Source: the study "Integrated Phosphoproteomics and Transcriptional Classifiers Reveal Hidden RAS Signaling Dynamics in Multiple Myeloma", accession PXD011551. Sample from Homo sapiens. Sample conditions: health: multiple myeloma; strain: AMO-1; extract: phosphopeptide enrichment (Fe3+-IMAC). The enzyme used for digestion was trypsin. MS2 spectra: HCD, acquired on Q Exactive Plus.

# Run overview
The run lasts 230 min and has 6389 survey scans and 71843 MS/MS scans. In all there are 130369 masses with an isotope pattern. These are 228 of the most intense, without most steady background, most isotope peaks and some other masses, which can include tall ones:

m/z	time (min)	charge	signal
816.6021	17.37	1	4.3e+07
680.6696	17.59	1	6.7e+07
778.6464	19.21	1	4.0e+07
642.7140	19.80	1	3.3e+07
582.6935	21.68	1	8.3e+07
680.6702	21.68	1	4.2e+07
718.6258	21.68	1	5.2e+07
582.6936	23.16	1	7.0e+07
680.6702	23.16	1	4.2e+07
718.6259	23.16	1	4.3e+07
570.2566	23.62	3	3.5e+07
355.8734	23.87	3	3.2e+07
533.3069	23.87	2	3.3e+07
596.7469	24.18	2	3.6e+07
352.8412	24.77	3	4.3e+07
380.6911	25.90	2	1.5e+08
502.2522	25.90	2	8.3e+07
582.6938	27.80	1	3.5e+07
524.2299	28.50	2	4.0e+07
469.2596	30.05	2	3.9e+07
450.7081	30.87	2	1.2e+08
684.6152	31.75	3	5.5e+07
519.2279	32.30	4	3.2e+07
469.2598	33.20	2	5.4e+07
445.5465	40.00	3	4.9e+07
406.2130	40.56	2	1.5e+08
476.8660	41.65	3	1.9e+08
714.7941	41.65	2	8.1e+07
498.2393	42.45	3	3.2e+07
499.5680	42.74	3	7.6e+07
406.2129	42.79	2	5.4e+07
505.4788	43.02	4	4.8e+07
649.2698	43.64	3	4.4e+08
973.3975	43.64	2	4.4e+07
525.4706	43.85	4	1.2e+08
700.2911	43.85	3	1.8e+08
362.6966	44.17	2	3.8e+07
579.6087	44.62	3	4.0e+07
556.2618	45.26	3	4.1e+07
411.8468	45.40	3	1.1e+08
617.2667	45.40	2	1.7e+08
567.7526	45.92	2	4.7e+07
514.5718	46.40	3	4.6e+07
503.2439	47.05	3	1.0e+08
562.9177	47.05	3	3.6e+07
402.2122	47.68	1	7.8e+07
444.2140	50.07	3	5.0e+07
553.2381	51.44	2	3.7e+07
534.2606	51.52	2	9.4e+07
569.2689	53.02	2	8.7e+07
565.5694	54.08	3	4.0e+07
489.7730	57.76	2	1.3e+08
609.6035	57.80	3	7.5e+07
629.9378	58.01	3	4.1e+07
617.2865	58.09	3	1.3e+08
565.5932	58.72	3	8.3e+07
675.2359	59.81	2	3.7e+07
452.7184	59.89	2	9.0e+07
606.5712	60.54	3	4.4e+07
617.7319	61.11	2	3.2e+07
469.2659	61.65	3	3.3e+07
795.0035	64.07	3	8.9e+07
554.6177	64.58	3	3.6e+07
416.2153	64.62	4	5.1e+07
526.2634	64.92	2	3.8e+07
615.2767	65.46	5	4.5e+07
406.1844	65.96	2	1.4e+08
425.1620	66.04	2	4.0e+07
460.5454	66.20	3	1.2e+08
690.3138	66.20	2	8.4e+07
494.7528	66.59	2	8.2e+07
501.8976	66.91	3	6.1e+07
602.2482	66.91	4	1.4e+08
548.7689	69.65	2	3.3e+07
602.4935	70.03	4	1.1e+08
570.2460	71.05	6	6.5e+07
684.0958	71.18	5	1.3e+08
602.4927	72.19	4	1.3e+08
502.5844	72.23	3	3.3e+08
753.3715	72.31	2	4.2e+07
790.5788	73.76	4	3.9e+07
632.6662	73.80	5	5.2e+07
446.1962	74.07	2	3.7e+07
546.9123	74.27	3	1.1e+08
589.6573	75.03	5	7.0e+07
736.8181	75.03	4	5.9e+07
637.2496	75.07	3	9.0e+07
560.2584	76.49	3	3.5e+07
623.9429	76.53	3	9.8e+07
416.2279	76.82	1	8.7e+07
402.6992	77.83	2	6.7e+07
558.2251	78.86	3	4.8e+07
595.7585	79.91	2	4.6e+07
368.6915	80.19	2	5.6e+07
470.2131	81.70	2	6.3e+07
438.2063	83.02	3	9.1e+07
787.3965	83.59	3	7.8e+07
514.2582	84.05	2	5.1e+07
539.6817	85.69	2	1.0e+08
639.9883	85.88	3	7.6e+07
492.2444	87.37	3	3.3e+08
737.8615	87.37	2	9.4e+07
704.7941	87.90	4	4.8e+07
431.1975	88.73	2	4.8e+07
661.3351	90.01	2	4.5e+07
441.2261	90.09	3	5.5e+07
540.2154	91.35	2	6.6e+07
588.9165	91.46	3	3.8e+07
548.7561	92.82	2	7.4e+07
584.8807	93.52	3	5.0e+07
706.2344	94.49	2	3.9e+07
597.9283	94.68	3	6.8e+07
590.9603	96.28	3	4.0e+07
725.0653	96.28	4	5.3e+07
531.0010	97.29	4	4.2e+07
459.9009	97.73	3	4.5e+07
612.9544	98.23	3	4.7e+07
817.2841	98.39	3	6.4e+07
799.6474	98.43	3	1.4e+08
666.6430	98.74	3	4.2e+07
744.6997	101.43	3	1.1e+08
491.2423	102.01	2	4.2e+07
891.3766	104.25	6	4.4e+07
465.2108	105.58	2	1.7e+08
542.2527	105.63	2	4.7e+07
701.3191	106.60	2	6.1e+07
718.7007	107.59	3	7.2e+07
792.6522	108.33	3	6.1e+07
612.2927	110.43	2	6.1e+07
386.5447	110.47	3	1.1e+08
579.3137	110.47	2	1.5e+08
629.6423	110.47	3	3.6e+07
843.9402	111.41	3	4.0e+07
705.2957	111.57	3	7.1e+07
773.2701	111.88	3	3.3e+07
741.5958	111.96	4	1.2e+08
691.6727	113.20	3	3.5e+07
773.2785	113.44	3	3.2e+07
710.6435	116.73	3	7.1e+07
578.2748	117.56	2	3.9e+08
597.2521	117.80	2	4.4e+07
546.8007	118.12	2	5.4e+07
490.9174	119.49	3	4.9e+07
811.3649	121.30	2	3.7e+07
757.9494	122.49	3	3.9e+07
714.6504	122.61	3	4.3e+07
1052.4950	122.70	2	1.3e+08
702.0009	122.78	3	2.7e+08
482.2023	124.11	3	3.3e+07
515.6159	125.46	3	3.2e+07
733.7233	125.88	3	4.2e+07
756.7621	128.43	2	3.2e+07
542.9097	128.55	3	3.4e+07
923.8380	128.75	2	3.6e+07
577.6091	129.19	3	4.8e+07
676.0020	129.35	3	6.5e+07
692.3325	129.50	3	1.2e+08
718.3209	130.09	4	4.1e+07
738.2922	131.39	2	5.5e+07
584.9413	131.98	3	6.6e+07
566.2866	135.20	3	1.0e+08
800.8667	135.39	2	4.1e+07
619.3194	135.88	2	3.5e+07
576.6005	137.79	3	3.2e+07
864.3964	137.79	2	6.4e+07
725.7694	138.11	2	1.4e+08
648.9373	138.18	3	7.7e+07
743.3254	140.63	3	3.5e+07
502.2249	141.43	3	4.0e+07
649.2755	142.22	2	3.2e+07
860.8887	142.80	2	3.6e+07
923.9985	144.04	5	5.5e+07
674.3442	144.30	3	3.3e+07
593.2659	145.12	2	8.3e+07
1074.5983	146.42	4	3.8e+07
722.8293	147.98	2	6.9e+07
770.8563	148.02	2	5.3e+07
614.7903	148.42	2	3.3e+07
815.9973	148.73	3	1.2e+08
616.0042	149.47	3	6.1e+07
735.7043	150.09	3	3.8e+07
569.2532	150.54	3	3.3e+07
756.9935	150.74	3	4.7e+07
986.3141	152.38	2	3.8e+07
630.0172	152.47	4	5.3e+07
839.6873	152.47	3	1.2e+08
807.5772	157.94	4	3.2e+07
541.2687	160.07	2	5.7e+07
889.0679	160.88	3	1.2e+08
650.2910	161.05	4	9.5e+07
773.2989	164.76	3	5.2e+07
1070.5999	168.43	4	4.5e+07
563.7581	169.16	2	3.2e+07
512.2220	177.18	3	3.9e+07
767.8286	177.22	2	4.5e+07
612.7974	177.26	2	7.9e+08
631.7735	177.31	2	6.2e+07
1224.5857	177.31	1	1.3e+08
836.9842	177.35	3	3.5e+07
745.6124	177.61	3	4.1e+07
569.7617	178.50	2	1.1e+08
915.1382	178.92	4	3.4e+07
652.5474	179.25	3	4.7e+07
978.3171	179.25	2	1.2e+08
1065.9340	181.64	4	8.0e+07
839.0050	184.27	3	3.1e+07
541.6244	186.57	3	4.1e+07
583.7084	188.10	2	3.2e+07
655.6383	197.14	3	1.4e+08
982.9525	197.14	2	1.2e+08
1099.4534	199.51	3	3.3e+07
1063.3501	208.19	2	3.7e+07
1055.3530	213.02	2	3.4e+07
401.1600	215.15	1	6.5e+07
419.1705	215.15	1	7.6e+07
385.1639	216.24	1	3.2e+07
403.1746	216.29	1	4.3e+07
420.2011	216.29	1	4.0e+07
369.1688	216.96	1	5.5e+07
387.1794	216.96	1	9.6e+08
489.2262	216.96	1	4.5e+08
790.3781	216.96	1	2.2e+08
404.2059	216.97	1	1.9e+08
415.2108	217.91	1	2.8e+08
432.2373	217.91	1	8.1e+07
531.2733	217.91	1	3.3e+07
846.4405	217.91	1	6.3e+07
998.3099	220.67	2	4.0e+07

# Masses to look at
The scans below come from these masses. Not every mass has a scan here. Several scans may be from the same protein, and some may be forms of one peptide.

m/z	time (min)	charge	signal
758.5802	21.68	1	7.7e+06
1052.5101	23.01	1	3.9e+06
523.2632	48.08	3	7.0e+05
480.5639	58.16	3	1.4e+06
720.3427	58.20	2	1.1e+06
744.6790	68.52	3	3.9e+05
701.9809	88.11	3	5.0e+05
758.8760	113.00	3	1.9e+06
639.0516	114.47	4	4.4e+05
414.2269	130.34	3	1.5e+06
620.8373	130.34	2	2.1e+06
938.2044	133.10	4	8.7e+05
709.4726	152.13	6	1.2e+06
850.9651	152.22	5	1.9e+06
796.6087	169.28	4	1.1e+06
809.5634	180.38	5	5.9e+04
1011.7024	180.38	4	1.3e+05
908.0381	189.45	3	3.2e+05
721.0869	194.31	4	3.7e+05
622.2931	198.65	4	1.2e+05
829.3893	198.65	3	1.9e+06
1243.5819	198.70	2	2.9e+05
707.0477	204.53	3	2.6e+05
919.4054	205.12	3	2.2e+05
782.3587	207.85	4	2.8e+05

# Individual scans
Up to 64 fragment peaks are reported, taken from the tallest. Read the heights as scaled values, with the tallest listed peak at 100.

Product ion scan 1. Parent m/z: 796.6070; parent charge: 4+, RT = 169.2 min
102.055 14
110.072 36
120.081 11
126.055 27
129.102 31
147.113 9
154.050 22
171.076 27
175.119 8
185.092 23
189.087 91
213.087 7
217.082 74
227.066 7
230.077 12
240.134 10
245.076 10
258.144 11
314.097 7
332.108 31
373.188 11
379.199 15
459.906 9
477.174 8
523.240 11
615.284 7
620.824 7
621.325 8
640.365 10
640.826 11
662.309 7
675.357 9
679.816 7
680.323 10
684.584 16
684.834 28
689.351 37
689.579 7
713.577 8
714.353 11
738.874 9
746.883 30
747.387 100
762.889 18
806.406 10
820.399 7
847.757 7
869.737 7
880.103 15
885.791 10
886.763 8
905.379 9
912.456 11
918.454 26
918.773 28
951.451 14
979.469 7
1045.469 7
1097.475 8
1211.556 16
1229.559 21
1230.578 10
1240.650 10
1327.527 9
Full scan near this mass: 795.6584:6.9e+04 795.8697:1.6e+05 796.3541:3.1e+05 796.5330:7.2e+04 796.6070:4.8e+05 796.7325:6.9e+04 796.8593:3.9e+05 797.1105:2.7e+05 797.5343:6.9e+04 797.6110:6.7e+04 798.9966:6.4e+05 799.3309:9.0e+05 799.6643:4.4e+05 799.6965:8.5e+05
Ions assigned: 147.11: y1; 713.58: y24++++; 217.08: b2; 332.11: b3; 129.10: y1-H2O; 258.14: y2-H2O; 1045.47: y9-H3PO4; 523.24: y9-H3PO4++; 1229.56: y11-H3PO4; 615.28: y11-H3PO4++; 314.10: b3-H2O; 189.09: a2; 477.17: internal-PPTT[Phospho]; 102.06: imm. E; 110.07: imm. H; 120.08: imm. F
Rank 1: SEDPPTT[Phospho]PIRGNLLHFPSS[Phospho]QGEEEKEK isolated at M+1, 40%; SEDPPT[Phospho]TPIRGNLLHFPSS[Phospho]QGEEEKEK isolated at M+1, 10%; SEDPPTT[Phospho]PIRGNLLHFPS[Phospho]SQGEEEKEK isolated at M+1, 5%
Protein: TP53-binding protein 1 (TP53BP1, Q12888), if the peptide is right

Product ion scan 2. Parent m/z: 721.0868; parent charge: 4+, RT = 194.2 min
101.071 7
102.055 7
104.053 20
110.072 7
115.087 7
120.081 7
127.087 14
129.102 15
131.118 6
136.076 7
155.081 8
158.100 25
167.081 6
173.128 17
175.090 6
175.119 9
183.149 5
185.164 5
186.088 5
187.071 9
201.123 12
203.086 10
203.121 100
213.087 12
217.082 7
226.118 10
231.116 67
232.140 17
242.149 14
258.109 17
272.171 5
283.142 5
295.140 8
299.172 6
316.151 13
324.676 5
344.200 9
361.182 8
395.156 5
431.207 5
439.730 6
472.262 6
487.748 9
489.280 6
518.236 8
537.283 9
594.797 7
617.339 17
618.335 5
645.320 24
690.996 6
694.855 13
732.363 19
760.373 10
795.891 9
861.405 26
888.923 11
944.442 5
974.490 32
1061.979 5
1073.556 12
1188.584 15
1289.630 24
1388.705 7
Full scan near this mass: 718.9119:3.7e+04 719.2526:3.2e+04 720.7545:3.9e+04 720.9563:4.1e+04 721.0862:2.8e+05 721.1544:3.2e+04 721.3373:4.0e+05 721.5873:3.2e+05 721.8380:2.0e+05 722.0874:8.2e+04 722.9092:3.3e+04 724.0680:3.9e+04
Ions assigned: 175.12: y1; 232.14: y2; 361.18: y3; 489.28: y4; 617.34: y5; 732.36: y6; 861.41: y7; 431.21: y7++; 974.49: y8; 487.75: y8++; 1073.56: y9; 537.28: y9++; 1188.58: y10; 594.80: y10++; 1289.63: y11; 645.32: y11++; 1388.71: y12; 694.86: y12++; 760.37: y13++; 795.89: y14++; 888.92: y16++; 231.12: b2; 344.20: b3; 472.26: b4; 944.44: y17-NH3++; 203.12: a2; 127.09: internal-GP-CO; 155.08: internal-GP; 173.13: internal-VT-CO; 175.09: internal-AM-CO; 186.09: internal-QG; 187.07: internal-GE; 201.12: internal-VT; 203.09: internal-AM; 217.08: internal-TD; 226.12: internal-PQ; 242.15: internal-IQ; 258.11: internal-GEA; 283.14: internal-QGP; 299.17: internal-IQG; 316.15: internal-VTD; 101.07: imm. Q; 102.06: imm. E; 104.05: imm. M
Rank 1: MVIQGPSS[Phospho]PQGEAMVTDVLEDQKEGR, 75%; MVIQGPS[Phospho]SPQGEAMVTDVLEDQKEGR, 20%
Protein: TP53-binding protein 1 (TP53BP1, Q12888)

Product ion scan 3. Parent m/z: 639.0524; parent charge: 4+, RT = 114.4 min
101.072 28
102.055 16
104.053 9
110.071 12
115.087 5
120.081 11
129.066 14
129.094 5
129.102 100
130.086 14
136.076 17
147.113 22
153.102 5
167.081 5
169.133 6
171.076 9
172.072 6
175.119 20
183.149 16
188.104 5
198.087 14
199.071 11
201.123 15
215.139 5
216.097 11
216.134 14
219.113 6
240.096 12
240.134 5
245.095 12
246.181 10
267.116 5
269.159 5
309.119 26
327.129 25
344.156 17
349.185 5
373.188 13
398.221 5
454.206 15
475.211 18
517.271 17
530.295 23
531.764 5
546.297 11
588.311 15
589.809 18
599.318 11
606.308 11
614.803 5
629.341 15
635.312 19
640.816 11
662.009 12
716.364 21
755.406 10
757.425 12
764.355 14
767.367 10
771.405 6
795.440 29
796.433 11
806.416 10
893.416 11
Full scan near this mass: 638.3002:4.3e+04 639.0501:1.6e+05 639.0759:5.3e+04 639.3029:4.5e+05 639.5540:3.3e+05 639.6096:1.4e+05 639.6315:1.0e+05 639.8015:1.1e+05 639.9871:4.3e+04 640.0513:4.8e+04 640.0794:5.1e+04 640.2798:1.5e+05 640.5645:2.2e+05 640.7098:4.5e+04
Ions assigned: 147.11: y1; 530.30: y5; 893.42: y8; 216.10: b2; 344.16: b3; 129.10: y1-H2O; 130.09: y1-NH3; 599.32: y6-H3PO4; 795.44: y8-H3PO4; 398.22: y8-H3PO4++; 806.42: y15-H3PO4++; 198.09: b2-H2O; 199.07: b2-NH3; 327.13: b3-NH3; 454.21: b4-H2O; 101.07: a1; 188.10: a2; 373.19: internal-PM[Oxidation]K; 104.05: imm. M
Rank 1: QSQQPM[Oxidation]KPIS[Phospho]PVKDPVS[Phospho]PASQK, 90%
Protein: TP53-binding protein 1 (TP53BP1, Q12888)

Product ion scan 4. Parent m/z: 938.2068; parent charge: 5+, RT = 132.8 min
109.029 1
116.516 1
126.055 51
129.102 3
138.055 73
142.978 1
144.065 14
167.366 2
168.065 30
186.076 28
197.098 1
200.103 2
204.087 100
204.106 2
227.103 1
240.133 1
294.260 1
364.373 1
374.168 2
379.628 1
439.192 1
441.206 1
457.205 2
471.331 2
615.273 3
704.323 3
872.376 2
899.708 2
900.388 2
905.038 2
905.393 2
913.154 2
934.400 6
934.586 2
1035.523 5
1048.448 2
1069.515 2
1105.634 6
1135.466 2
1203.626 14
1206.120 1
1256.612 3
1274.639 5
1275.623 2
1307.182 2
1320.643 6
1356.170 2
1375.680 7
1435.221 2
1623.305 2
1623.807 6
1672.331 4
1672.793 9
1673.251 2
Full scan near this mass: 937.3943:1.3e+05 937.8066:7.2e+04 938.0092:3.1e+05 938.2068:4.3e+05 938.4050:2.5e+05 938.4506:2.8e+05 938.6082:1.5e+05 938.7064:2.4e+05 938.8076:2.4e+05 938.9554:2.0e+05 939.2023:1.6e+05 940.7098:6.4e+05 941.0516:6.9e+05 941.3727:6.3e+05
Ions assigned: nothing assigned
Rank 1: no peptide assigned

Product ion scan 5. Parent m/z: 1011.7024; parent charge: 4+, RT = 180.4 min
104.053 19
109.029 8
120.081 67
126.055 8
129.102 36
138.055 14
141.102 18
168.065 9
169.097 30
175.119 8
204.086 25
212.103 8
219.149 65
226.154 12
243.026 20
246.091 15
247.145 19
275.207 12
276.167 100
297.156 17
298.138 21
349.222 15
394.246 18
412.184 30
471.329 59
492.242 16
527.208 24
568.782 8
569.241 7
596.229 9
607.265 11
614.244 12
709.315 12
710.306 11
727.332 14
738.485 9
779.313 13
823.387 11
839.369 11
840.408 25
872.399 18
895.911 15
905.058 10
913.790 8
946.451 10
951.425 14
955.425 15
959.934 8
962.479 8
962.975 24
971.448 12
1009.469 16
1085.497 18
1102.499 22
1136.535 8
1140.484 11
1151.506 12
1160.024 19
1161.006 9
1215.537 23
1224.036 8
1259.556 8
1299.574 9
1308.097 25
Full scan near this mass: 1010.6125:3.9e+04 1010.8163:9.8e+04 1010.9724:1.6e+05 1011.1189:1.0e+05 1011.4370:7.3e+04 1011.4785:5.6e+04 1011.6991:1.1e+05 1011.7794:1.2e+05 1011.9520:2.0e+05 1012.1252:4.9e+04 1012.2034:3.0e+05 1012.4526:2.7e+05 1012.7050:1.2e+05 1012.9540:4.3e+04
Ions assigned: 175.12: y1; 276.17: y2; 492.24: y4; 607.27: y5; 779.31: y7; 568.78: y10++; 905.06: y24+++; 1299.57: y35+++; 247.15: b2; 839.37: y15-H3PO4++; 895.91: y16-H3PO4++; 959.93: y17-H3PO4++; 1009.47: y18-H3PO4++; 1102.50: y20-H3PO4++; 1160.02: y21-H3PO4++; 1308.10: y24-H3PO4++; 219.15: a2; 141.10: internal-PA-CO; 169.10: internal-PA; 212.10: internal-NP; 246.09: internal-MN; 297.16: internal-PAQ; 298.14: internal-PAE; 412.18: internal-PAEN; 527.21: internal-PAEND; 614.24: internal-PAENDS; 104.05: imm. M; 120.08: imm. F
Rank 1: FVPAENDSILMNPAQDGEVQLS[Phospho]QNDDKTKGDDTDTR, 90%
Protein: TP53-binding protein 1 (TP53BP1, Q12888)

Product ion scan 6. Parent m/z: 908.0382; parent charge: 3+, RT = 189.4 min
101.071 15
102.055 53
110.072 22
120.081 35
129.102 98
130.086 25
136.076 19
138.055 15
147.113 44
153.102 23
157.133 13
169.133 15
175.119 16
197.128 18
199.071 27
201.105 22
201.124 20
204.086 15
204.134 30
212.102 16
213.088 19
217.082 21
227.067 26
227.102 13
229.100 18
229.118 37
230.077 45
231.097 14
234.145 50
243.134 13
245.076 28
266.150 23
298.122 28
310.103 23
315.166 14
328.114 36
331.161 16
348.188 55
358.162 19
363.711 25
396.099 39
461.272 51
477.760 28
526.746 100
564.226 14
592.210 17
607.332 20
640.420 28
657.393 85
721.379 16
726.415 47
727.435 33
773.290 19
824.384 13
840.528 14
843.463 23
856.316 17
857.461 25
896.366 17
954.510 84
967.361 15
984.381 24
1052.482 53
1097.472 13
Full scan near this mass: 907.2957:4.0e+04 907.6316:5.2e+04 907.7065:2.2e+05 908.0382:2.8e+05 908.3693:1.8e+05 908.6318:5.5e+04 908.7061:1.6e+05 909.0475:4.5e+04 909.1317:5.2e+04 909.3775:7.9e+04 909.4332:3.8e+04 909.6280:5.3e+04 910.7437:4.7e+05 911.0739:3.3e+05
Ions assigned: 147.11: y1; 234.15: y2; 348.19: y3; 461.27: y4; 657.39: y6; 824.38: y7; 1052.48: y9; 526.75: y9++; 229.12: b2; 358.16: b3; 773.29: b7; 129.10: y1-H2O; 130.09: y1-NH3; 331.16: y3-NH3; 726.42: y7-H3PO4; 363.71: y7-H3PO4++; 857.46: y8-H3PO4; 954.51: y9-H3PO4; 477.76: y9-H3PO4++; 984.38: b9-H3PO4; 1097.47: b10-H3PO4; 201.12: a2; 169.13: internal-PV-CO; 197.13: internal-PV; 199.07: internal-DT-H2O; 201.11: internal-PM-CO; 213.09: internal-TE-H2O; 217.08: internal-DT; 227.07: internal-DE-H2O; 227.10: internal-EP; 229.10: internal-PM; 231.10: internal-TE; 243.13: internal-IE; 245.08: internal-DE; 315.17: internal-LNS; 396.10: internal-PMS[Phospho]; 101.07: imm. Q; 102.06: imm. E
Rank 1: IDEDGENT[Phospho]QIEDTEPMS[Phospho]PVLNSK isolated at M+1, 60%; IDEDGENTQIEDT[Phospho]EPMS[Phospho]PVLNSK isolated at M+1, 35%
Protein: TP53-binding protein 1 (TP53BP1, Q12888)

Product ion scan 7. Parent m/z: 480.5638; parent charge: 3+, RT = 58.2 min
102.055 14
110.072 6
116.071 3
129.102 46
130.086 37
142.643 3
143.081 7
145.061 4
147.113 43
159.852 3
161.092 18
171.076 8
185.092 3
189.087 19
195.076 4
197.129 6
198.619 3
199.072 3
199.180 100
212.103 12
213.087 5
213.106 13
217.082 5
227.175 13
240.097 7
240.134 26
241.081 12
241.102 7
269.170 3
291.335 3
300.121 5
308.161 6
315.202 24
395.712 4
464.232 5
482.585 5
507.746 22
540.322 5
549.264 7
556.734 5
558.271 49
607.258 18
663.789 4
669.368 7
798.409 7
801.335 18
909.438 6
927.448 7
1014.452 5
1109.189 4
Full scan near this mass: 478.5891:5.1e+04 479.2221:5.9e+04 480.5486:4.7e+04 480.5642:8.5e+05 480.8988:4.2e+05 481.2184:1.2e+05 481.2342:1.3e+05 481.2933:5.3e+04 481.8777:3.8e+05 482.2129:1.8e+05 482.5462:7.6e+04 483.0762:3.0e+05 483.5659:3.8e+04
Ions assigned: 147.11: y1; 315.20: y3; 556.73: y9++; 607.26: y10++; 227.18: b2; 129.10: y1-H2O; 130.09: y1-NH3; 540.32: y5-H3PO4; 669.37: y6-H3PO4; 798.41: y7-H3PO4; 927.45: y8-H3PO4; 464.23: y8-H3PO4++; 507.75: y9-H3PO4++; 558.27: y10-H3PO4++; 199.18: a2; 161.09: internal-TS-CO; 171.08: internal-TS-H2O; 189.09: internal-TS; 199.07: internal-SE-H2O; 217.08: internal-SE; 102.06: imm. E
Rank 1: LITSEEERS[Phospho]PAK, 99%
Protein: TP53-binding protein 1 (TP53BP1, Q12888)

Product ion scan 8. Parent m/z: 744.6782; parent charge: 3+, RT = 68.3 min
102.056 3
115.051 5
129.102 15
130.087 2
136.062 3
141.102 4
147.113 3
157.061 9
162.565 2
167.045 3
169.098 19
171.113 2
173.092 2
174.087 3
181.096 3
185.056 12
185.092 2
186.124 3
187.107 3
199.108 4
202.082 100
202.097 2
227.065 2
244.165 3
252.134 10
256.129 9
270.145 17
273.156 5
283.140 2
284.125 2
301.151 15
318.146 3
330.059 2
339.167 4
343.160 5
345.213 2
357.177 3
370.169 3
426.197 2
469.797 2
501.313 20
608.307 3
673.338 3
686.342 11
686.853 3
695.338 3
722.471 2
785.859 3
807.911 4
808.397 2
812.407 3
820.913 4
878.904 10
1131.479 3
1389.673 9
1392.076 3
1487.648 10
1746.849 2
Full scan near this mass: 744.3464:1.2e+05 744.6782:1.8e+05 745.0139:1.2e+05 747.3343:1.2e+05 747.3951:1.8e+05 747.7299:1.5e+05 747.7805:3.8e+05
Ions assigned: 147.11: y1; 501.31: y4; 1487.65: y14; 878.90: y17++; 202.08: b2; 301.15: b3; 129.10: y1-H2O; 130.09: y1-NH3; 785.86: y15-H2O++; 185.06: b2-NH3; 283.14: b3-H2O; 284.13: b3-NH3; 370.17: b4-H2O; 174.09: a2; 273.16: a3; 141.10: internal-PA-CO; 169.10: internal-PA; 171.11: internal-TP-CO; 173.09: internal-AT; 181.10: internal-TP-H2O; 185.09: internal-SP; 187.11: internal-VS; 199.11: internal-TP; 252.13: internal-PAT-H2O; 256.13: internal-SPA; 270.15: internal-PAT; 343.16: internal-SSPA; 357.18: internal-SPAT
Rank 1: SNVSSPATPTASSSSSTT[Phospho]PTRK isolated at M+1, 25%; SNVSSPATPTASSSSS[Phospho]TTPTRK isolated at M+1, 10%; SNVSSPATPTASSSS[Phospho]STTPTRK isolated at M+1, 10%; SNVSSPATPTASS[Phospho]SSSTTPTRK isolated at M+1, 10%
Protein: TP53-binding protein 1 (TP53BP1, Q12888), if the peptide is right

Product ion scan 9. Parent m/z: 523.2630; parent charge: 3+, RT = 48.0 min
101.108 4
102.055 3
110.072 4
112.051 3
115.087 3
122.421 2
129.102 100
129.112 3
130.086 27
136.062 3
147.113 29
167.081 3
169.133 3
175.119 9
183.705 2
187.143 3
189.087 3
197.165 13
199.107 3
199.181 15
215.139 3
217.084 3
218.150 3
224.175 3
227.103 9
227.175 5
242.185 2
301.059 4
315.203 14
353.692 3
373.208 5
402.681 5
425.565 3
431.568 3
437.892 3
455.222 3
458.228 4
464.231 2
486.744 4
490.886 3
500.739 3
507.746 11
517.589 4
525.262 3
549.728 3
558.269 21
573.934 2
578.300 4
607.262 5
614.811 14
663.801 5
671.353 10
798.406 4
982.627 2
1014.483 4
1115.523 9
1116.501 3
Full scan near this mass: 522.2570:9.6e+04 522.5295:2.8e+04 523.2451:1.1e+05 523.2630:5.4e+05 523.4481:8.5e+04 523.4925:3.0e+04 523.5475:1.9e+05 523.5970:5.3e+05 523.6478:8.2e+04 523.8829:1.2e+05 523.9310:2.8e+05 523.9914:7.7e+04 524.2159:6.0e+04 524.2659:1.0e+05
Relative to scan 7, the neutral mass is about 128.10 Da heavier. Shared peaks include scan 7's y1, y3 and y10++.
Ions assigned: 147.11: y1; 218.15: y2; 315.20: y3; 607.26: y10++; 663.80: y11++; 242.19: b2; 129.10: y1-H2O; 130.09: y1-NH3; 798.41: y7-H3PO4; 464.23: y8-H3PO4++; 1014.48: y9-H3PO4; 507.75: y9-H3PO4++; 1115.52: y10-H3PO4; 558.27: y10-H3PO4++; 614.81: y11-H3PO4++; 671.35: y12-H3PO4++; 224.18: b2-H2O; 169.13: b3-H2O++; 578.30: b10-H3PO4++; 101.11: a1; 517.59: prec-NH3+++; 187.14: internal-IT-CO; 189.09: internal-TS; 199.18: internal-LI-CO; 215.14: internal-IT; 217.08: internal-SE; 227.18: internal-LI; 102.06: imm. E; 129.11: imm. R
Rank 1: KLITSEEERS[Phospho]PAK, 99%
Protein: TP53-binding protein 1 (TP53BP1, Q12888)

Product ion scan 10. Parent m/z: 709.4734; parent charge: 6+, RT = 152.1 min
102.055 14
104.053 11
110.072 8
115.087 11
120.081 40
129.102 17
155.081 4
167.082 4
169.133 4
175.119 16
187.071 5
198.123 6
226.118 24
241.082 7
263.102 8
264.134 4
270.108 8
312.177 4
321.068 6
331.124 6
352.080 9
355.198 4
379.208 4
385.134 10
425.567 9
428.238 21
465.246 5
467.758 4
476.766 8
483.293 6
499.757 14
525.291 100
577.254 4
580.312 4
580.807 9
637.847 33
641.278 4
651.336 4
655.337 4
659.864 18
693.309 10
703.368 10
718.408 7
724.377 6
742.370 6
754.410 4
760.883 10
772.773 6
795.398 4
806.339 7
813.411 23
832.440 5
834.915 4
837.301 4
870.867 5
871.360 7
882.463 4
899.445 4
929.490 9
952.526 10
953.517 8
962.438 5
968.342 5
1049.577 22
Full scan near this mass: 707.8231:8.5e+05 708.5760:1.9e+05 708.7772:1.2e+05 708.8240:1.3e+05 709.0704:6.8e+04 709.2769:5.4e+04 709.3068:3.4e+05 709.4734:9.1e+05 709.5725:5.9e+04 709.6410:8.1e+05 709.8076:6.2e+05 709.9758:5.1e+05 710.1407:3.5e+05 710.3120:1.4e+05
Ions assigned: 175.12: y1; 312.18: y2; 718.41: y6; 428.24: y7++; 952.53: y8; 476.77: y8++; 1049.58: y9; 525.29: y9++; 637.85: y11++; 425.57: y11+++; 703.37: y12++; 760.88: y13++; 331.12: b4; 655.34: b7; 742.37: b8; 813.41: b9; 580.81: y10-NH3++; 795.40: b9-H2O; 641.28: b14-NH3++; 155.08: internal-PG; 187.07: internal-GE; 198.12: internal-PQ-CO; 226.12: internal-PQ; 263.10: internal-FD; 270.11: internal-PGD; 355.20: internal-EKP; 385.13: internal-PGDD; 102.06: imm. E; 104.05: imm. M; 110.07: imm. H; 120.08: imm. F
Rank 1: GSGEKPVSAPGDDTES[Phospho]LHS[Phospho]QGEEEFDMPQPPHGHVLHR isolated at M+1, 45%; GSGEKPVSAPGDDT[Phospho]ESLHS[Phospho]QGEEEFDMPQPPHGHVLHR isolated at M+1, 25%; GSGEKPVSAPGDDT[Phospho]ES[Phospho]LHSQGEEEFDMPQPPHGHVLHR isolated at M+1, 20%
Protein: TP53-binding protein 1 (TP53BP1, Q12888)

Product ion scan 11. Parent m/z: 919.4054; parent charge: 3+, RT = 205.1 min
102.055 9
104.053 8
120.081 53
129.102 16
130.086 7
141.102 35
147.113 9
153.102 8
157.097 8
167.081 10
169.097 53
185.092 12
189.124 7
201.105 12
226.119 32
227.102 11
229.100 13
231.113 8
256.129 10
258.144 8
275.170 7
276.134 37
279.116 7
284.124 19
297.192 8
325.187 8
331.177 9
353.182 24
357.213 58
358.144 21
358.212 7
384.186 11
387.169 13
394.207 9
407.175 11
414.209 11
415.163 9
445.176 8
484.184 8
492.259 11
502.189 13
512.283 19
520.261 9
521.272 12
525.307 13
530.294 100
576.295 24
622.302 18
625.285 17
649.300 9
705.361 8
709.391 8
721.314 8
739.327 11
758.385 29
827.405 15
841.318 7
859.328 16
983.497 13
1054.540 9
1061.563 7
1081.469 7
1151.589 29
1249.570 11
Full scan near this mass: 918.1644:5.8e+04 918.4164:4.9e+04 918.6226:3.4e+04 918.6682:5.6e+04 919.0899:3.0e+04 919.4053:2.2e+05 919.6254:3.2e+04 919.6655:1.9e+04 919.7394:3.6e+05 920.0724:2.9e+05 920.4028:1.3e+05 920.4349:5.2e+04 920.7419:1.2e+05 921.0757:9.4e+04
Ions assigned: 147.11: y1; 275.17: y2; 530.29: y5; 758.39: y7; 1081.47: y10; 1249.57: y12; 625.29: y12++; 276.13: b3; 407.18: b4; 520.26: b5; 649.30: b6; 129.10: y1-H2O; 130.09: y1-NH3; 258.14: y2-NH3; 358.21: y3-H2O; 512.28: y5-H2O; 827.41: y8-H3PO4; 414.21: y8-H3PO4++; 983.50: y10-H3PO4; 1054.54: y11-H3PO4; 1151.59: y12-H3PO4; 576.30: y12-H3PO4++; 141.10: internal-PA-CO; 157.10: internal-GV; 167.08: internal-SP-H2O; 169.10: internal-PA; 185.09: internal-SP; 201.11: internal-PM-CO; 226.12: internal-PAG; 227.10: internal-EP; 229.10: internal-PM; 256.13: internal-PGT; 279.12: internal-FM; 284.12: internal-PEG; 325.19: internal-PAGV; 358.14: internal-PME; 384.19: internal-PGTQ; 387.17: internal-MPGT; 415.16: internal-PEGM; 445.18: internal-SPME; 102.06: imm. E; 104.05: imm. M; 120.08: imm. F
Rank 1: GAFMLEPEGMSPMEPAGVS[Phospho]PMPGTQK, 90%
Protein: Condensin-2 complex subunit H2 (NCAPH2, Q6IBW4)

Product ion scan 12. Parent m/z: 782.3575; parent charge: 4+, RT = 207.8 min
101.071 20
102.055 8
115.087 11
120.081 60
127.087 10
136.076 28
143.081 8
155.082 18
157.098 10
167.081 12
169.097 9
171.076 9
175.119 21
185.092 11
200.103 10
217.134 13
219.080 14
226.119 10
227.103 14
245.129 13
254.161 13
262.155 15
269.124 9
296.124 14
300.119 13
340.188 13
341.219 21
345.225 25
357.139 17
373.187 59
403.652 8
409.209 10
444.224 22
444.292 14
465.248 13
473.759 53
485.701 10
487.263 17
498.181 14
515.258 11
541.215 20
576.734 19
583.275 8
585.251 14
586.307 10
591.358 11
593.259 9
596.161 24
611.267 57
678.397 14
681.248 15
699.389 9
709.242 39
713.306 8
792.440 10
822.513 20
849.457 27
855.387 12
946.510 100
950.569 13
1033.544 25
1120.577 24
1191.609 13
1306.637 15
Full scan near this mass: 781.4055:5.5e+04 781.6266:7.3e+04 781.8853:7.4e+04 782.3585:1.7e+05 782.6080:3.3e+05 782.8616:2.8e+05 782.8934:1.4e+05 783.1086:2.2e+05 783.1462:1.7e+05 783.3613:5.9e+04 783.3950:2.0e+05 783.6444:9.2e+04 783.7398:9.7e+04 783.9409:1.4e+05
Ions assigned: 175.12: y1; 345.23: y3; 444.29: y4; 591.36: y5; 678.40: y6; 792.44: y7; 849.46: y8; 946.51: y9; 473.76: y9++; 1033.54: y10; 1120.58: y11; 1191.61: y12; 1306.64: y13; 596.16: b5; 709.24: b6; 465.25: y9-NH3++; 498.18: b5-H3PO4; 611.27: b6-H3PO4; 855.39: b8-H3PO4; 681.25: a6; 115.09: internal-AA-CO; 127.09: internal-GP-CO; 143.08: internal-AA; 155.08: internal-GP; 157.10: internal-VG; 167.08: internal-PS-H2O; 185.09: internal-PS; 200.10: internal-QA; 217.13: internal-PF-CO; 226.12: internal-AGP; 227.10: internal-PE; 245.13: internal-PF; 269.12: internal-PGN; 300.12: internal-PSD; 340.19: internal-PEI; 357.14: internal-GPSD; 373.19: internal-PFQ; 444.22: internal-PFQA; 515.26: internal-PFQAA; 585.25: internal-PSDGLD; 101.07: imm. Q; 102.06: imm. E; 120.08: imm. F
Rank 1: SDS[Phospho]PEIPFQAAAGPSDGLDASSPGNSFVGLR, 80%; S[Phospho]DSPEIPFQAAAGPSDGLDASSPGNSFVGLR, 15%
Protein: TP53-binding protein 1 (TP53BP1, Q12888)

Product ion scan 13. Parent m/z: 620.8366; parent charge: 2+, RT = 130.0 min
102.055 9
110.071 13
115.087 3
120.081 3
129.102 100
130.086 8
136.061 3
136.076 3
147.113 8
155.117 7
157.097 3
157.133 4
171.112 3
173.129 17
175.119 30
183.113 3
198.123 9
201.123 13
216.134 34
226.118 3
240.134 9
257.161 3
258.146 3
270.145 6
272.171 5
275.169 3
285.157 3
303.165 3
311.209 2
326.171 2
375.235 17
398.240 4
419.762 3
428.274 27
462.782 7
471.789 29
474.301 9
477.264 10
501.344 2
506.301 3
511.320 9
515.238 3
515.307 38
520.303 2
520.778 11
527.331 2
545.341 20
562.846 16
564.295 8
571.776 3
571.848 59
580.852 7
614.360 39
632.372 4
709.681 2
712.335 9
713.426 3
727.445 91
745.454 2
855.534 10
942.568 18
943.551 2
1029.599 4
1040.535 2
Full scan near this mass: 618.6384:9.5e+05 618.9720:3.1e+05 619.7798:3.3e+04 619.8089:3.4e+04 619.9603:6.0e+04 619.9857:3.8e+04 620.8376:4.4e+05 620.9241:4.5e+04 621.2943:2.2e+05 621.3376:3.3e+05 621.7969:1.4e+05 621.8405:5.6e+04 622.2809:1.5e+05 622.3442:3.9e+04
Ions assigned: 175.12: y1; 375.24: y3; 474.30: y4; 545.34: y5; 712.34: y6; 477.26: y8++; 1040.54: y9; 520.78: y9++; 564.30: y10++; 201.12: b2; 527.33: y5-H2O; 614.36: y6-H3PO4; 727.45: y7-H3PO4; 855.53: y8-H3PO4; 428.27: y8-H3PO4++; 942.57: y9-H3PO4; 471.79: y9-H3PO4++; 1029.60: y10-H3PO4; 515.31: y10-H3PO4++; 183.11: b2-H2O; 270.15: b3-H2O; 398.24: b4-H2O; 511.32: b5-H2O; 173.13: a2; 571.85: prec-H3PO4++; 171.11: internal-AV; 198.12: internal-SK-H2O; 216.13: internal-SK; 240.13: internal-AVS-H2O; 258.15: internal-AVS; 285.16: internal-SSK-H2O; 303.17: internal-SSK
Rank 1: LSSKLS[Phospho]AVSLR, 99%
Protein: Sorting nexin-17 (SNX17, Q15036)

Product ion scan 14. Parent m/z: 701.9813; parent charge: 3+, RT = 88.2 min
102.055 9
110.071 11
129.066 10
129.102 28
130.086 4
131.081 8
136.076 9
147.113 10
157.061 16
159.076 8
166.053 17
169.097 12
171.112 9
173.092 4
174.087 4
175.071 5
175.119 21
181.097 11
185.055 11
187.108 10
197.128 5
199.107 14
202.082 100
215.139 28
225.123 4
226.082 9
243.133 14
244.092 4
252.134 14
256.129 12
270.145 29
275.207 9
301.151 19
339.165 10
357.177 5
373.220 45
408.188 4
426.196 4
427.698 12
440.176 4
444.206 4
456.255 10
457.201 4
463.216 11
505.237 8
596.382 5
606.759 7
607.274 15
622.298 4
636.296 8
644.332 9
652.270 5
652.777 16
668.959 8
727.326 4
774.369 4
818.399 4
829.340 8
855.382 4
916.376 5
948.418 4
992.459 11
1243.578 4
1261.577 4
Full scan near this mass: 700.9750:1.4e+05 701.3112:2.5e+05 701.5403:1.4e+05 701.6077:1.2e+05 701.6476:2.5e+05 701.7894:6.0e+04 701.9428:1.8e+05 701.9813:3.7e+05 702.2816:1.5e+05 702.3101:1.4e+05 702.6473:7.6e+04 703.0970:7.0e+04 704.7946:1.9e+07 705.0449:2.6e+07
Ions assigned: 175.12: y1; 373.22: y3; 829.34: y7; 916.38: y8; 202.08: b2; 301.15: b3; 456.26: y4-H3PO4; 644.33: y6-H3PO4; 818.40: y8-H3PO4; 992.46: y10-H3PO4; 185.06: b2-NH3; 457.20: b5-H2O; 727.33: b8-NH3; 174.09: a2; 252.13: internal-PAT-H2O; 256.13: internal-SPA; 270.15: internal-PAT; 357.18: internal-SPAT; 444.21: internal-PTASS
Rank 1: SNVSSPATPTASSSSSTT[Phospho]PTR isolated at M+1, 90%; SNVSSPATPTASSSSS[Phospho]TTPTR isolated at M+1, 5%
Protein: TP53-binding protein 1 (TP53BP1, Q12888)

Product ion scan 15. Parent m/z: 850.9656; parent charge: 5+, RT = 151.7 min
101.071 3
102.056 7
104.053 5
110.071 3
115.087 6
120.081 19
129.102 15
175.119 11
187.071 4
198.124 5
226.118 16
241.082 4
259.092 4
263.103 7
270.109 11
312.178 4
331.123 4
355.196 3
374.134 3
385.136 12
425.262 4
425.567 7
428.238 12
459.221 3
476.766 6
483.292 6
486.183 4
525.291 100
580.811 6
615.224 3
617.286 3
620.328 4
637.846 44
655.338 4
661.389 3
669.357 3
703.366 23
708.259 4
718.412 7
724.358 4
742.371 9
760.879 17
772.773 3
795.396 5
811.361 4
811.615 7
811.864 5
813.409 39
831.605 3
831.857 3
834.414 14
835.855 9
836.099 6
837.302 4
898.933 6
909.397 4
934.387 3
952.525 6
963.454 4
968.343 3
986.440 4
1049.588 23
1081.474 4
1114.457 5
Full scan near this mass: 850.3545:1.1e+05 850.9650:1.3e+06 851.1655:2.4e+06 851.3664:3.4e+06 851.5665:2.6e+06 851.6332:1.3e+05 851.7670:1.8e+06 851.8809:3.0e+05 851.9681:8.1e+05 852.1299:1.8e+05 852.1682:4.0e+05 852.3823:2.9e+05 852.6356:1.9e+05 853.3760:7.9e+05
Ions assigned: 175.12: y1; 312.18: y2; 425.26: y3; 661.39: y5; 718.41: y6; 428.24: y7++; 952.53: y8; 476.77: y8++; 525.29: y9++; 637.85: y11++; 425.57: y11+++; 703.37: y12++; 760.88: y13++; 834.41: y14++; 898.93: y15++; 963.45: y16++; 1114.46: y28+++; 331.12: b4; 459.22: b5; 655.34: b7; 742.37: b8; 813.41: b9; 580.81: y10-NH3++; 724.36: b8-H2O; 795.40: b9-H2O; 187.07: internal-GE; 198.12: internal-PQ-CO; 226.12: internal-PQ; 241.08: internal-EE-H2O; 259.09: internal-EE; 263.10: internal-FD; 270.11: internal-PGD; 355.20: internal-EKP; 385.14: internal-PGDD; 486.18: internal-PGDDT; 615.22: internal-PGDDTE; 101.07: imm. Q; 102.06: imm. E; 104.05: imm. M; 110.07: imm. H; 120.08: imm. F
Rank 1: GSGEKPVSAPGDDTES[Phospho]LHS[Phospho]QGEEEFDMPQPPHGHVLHR, 50%; GSGEKPVSAPGDDT[Phospho]ESLHS[Phospho]QGEEEFDMPQPPHGHVLHR, 25%; GSGEKPVSAPGDDT[Phospho]ES[Phospho]LHSQGEEEFDMPQPPHGHVLHR, 20%
Protein: TP53-binding protein 1 (TP53BP1, Q12888)

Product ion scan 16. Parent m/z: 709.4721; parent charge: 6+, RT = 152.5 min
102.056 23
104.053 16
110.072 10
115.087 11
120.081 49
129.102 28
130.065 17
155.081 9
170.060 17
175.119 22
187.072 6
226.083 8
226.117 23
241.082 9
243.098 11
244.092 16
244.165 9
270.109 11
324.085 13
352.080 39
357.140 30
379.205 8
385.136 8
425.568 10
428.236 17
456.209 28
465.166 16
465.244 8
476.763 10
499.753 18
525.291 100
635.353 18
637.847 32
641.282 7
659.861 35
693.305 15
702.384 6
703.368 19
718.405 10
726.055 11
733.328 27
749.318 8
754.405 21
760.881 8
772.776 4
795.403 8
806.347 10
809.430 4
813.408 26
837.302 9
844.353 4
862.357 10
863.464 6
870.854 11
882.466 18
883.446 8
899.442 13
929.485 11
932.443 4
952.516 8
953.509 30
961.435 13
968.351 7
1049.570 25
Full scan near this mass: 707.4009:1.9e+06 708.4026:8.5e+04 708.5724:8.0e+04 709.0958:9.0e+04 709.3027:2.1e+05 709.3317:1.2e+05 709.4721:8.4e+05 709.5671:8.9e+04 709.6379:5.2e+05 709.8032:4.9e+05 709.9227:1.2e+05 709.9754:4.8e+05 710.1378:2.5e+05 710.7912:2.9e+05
Ions assigned: 175.12: y1; 718.41: y6; 428.24: y7++; 952.52: y8; 476.76: y8++; 1049.57: y9; 525.29: y9++; 637.85: y11++; 425.57: y11+++; 703.37: y12++; 760.88: y13++; 813.41: b9; 795.40: b9-H2O; 641.28: b14-NH3++; 226.12: internal-APG; 270.11: internal-PGD; 385.14: internal-PGDD; 102.06: imm. E; 104.05: imm. M; 110.07: imm. H; 120.08: imm. F
Rank 1: GSGEKPVSAPGDDTES[Phospho]LHS[Phospho]QGEEEFDMPQPPHGHVLHR isolated at M+1, 20%; GSGEKPVSAPGDDT[Phospho]ESLHS[Phospho]QGEEEFDMPQPPHGHVLHR isolated at M+1, 15%; GSGEKPVSAPGDDT[Phospho]ES[Phospho]LHSQGEEEFDMPQPPHGHVLHR isolated at M+1, 10%
Protein: TP53-binding protein 1 (TP53BP1, Q12888), if the peptide is right

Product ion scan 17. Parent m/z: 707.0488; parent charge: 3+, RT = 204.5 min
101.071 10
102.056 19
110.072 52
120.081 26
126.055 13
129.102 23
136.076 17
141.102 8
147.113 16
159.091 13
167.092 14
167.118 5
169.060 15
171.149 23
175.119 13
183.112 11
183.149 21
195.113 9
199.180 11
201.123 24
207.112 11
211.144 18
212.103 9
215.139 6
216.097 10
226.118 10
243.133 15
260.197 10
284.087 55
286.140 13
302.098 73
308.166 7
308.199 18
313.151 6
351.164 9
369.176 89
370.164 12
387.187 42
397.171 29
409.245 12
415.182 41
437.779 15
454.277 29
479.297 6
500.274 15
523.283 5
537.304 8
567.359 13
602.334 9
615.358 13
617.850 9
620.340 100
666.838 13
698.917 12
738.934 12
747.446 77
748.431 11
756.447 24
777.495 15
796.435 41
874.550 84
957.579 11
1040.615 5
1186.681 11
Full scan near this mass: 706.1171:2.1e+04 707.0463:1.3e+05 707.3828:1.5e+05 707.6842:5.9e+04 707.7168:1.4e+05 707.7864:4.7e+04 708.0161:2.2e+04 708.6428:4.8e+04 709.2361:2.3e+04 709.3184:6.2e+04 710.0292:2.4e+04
Ions assigned: 147.11: y1; 260.20: y2; 454.28: y4; 567.36: y5; 777.50: y7; 874.55: y8; 437.78: y8++; 796.44: y15++; 302.10: b3; 415.18: b4; 129.10: y1-H2O; 479.30: y9-H3PO4++; 698.92: y14-H3PO4++; 747.45: y15-H3PO4++; 169.06: b2-H2O; 284.09: b3-H2O; 397.17: b4-H2O; 102.06: a1; 387.19: a4; 167.12: internal-PP-CO; 183.15: internal-IP-CO; 195.11: internal-PP; 211.14: internal-IP; 215.14: internal-LT; 286.14: internal-GDI; 308.20: internal-IPP; 409.25: internal-PPLT; 537.30: internal-PPLTGA; 615.36: internal-PPLIGH; 110.07: imm. H
Rank 1: EGDIIPPLTGAT[Phospho]PPLIGHLK, 95%
Protein: TP53-binding protein 1 (TP53BP1, Q12888)

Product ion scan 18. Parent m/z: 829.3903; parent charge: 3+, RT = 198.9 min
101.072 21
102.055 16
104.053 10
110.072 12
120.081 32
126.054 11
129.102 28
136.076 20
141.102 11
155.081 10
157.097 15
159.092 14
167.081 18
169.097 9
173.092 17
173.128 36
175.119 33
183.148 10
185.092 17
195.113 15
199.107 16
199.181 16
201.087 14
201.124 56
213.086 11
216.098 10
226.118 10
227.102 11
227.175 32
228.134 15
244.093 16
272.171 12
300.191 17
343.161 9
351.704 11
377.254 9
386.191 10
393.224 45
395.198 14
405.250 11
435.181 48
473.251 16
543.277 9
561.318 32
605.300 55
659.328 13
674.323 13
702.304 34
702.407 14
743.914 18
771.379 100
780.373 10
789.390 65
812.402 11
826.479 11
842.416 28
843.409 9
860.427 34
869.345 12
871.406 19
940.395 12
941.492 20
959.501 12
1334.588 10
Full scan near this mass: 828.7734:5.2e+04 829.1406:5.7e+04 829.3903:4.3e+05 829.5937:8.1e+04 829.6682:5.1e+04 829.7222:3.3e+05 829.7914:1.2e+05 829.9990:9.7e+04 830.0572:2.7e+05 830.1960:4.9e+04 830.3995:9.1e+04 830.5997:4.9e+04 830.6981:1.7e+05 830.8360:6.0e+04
Ions assigned: 175.12: y1; 393.22: y3; 605.30: y5; 869.35: y7; 435.18: y7++; 940.40: y8; 201.12: b2; 300.19: b3; 543.28: b5; 674.32: y6-H3PO4; 771.38: y7-H3PO4; 386.19: y7-H3PO4++; 842.42: y8-H3PO4; 941.49: y9-H3PO4; 173.13: a2; 141.10: internal-AP-CO; 169.10: internal-AP; 185.09: internal-PD-CO; 213.09: internal-PD; 216.10: internal-TN; 228.13: internal-VQ; 244.09: internal-QD; 343.16: internal-VQD; 101.07: imm. Q; 120.08: imm. F
Rank 1: SLVQDSLSTNSSDLVAPS[Phospho]PDAFR, 98%
Protein: TP53-binding protein 1 (TP53BP1, Q12888)

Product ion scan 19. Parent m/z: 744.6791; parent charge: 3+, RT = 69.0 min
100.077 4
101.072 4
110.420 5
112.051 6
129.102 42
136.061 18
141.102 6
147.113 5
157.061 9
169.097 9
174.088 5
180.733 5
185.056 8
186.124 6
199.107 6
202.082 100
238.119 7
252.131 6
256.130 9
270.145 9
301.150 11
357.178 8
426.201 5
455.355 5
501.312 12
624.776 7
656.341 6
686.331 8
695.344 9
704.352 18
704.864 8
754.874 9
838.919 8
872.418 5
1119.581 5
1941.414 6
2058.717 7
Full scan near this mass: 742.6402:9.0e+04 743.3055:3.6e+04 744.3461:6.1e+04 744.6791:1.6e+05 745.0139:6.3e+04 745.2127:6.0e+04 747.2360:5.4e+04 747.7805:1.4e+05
Ions assigned: 147.11: y1; 501.31: y4; 704.35: y14++; 754.87: y15++; 838.92: y17++; 202.08: b2; 301.15: b3; 129.10: y1-H2O; 695.34: y14-H2O++; 185.06: b2-NH3; 174.09: a2; 141.10: internal-PA-CO; 169.10: internal-PA; 199.11: internal-TP; 252.13: internal-PAT-H2O; 270.15: internal-PAT; 357.18: internal-PTAS
Rank 1: SNVSS[Phospho]PATPTASSSSSTTPTRK isolated at M+1, 75%; SNVS[Phospho]SPATPTASSSSSTTPTRK isolated at M+1, 15%
Protein: TP53-binding protein 1 (TP53BP1, Q12888)

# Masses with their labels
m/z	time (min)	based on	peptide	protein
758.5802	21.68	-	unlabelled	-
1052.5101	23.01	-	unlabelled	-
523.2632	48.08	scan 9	KLITSEEERS[Phospho]PAK	TP53BP1
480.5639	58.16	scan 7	LITSEEERS[Phospho]PAK	TP53BP1
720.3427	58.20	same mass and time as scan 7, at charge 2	LITSEEERS[Phospho]PAK	TP53BP1
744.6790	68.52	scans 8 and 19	SNVSS[Phospho]PATPTASSSSSTTPTRK isolated at M+1 (site uncertain)	TP53BP1
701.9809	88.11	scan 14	SNVSSPATPTASSSSSTT[Phospho]PTR isolated at M+1 (site uncertain)	TP53BP1
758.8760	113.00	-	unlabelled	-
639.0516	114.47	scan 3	QSQQPM[Oxidation]KPIS[Phospho]PVKDPVS[Phospho]PASQK	TP53BP1
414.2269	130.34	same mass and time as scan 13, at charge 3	LSSKLS[Phospho]AVSLR	SNX17
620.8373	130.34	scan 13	LSSKLS[Phospho]AVSLR	SNX17
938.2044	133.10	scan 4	unlabelled	-
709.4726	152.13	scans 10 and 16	GSGEKPVSAPGDDTES[Phospho]LHS[Phospho]QGEEEFDMPQPPHGHVLHR isolated at M+1 (site uncertain)	TP53BP1
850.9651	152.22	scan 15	GSGEKPVSAPGDDTES[Phospho]LHS[Phospho]QGEEEFDMPQPPHGHVLHR (site uncertain)	TP53BP1
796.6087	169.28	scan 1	SEDPPTT[Phospho]PIRGNLLHFPSS[Phospho]QGEEEKEK isolated at M+1 (only a guess)	TP53BP1, if the peptide is right
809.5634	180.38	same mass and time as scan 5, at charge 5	FVPAENDSILMNPAQDGEVQLS[Phospho]QNDDKTKGDDTDTR	TP53BP1
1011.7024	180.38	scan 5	FVPAENDSILMNPAQDGEVQLS[Phospho]QNDDKTKGDDTDTR	TP53BP1
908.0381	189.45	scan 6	IDEDGENT[Phospho]QIEDTEPMS[Phospho]PVLNSK isolated at M+1 (site uncertain)	TP53BP1
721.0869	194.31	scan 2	MVIQGPSS[Phospho]PQGEAMVTDVLEDQKEGR (site uncertain)	TP53BP1
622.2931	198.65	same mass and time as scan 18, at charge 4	SLVQDSLSTNSSDLVAPS[Phospho]PDAFR	TP53BP1
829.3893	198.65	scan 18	SLVQDSLSTNSSDLVAPS[Phospho]PDAFR	TP53BP1
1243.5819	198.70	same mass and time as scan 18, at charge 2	SLVQDSLSTNSSDLVAPS[Phospho]PDAFR	TP53BP1
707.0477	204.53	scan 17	EGDIIPPLTGAT[Phospho]PPLIGHLK	TP53BP1
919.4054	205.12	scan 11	GAFMLEPEGMSPMEPAGVS[Phospho]PMPGTQK	NCAPH2
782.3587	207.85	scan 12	SDS[Phospho]PEIPFQAAAGPSDGLDASSPGNSFVGLR (site uncertain)	TP53BP1

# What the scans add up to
- Scans 2, 3, 5, 6, 7, 9, 10, 12, 14, 15, 17, 18 and 19: 12 peptides of TP53-binding protein 1 (TP53BP1, Q12888). These scans cover residues 349-371, 536-594, 911-930, 1085-1132, 1201-1238, 1460-1490, 1631-1652 and 1669-1681 of its 1972 residues. Scans 1, 8 and 16 may belong here too.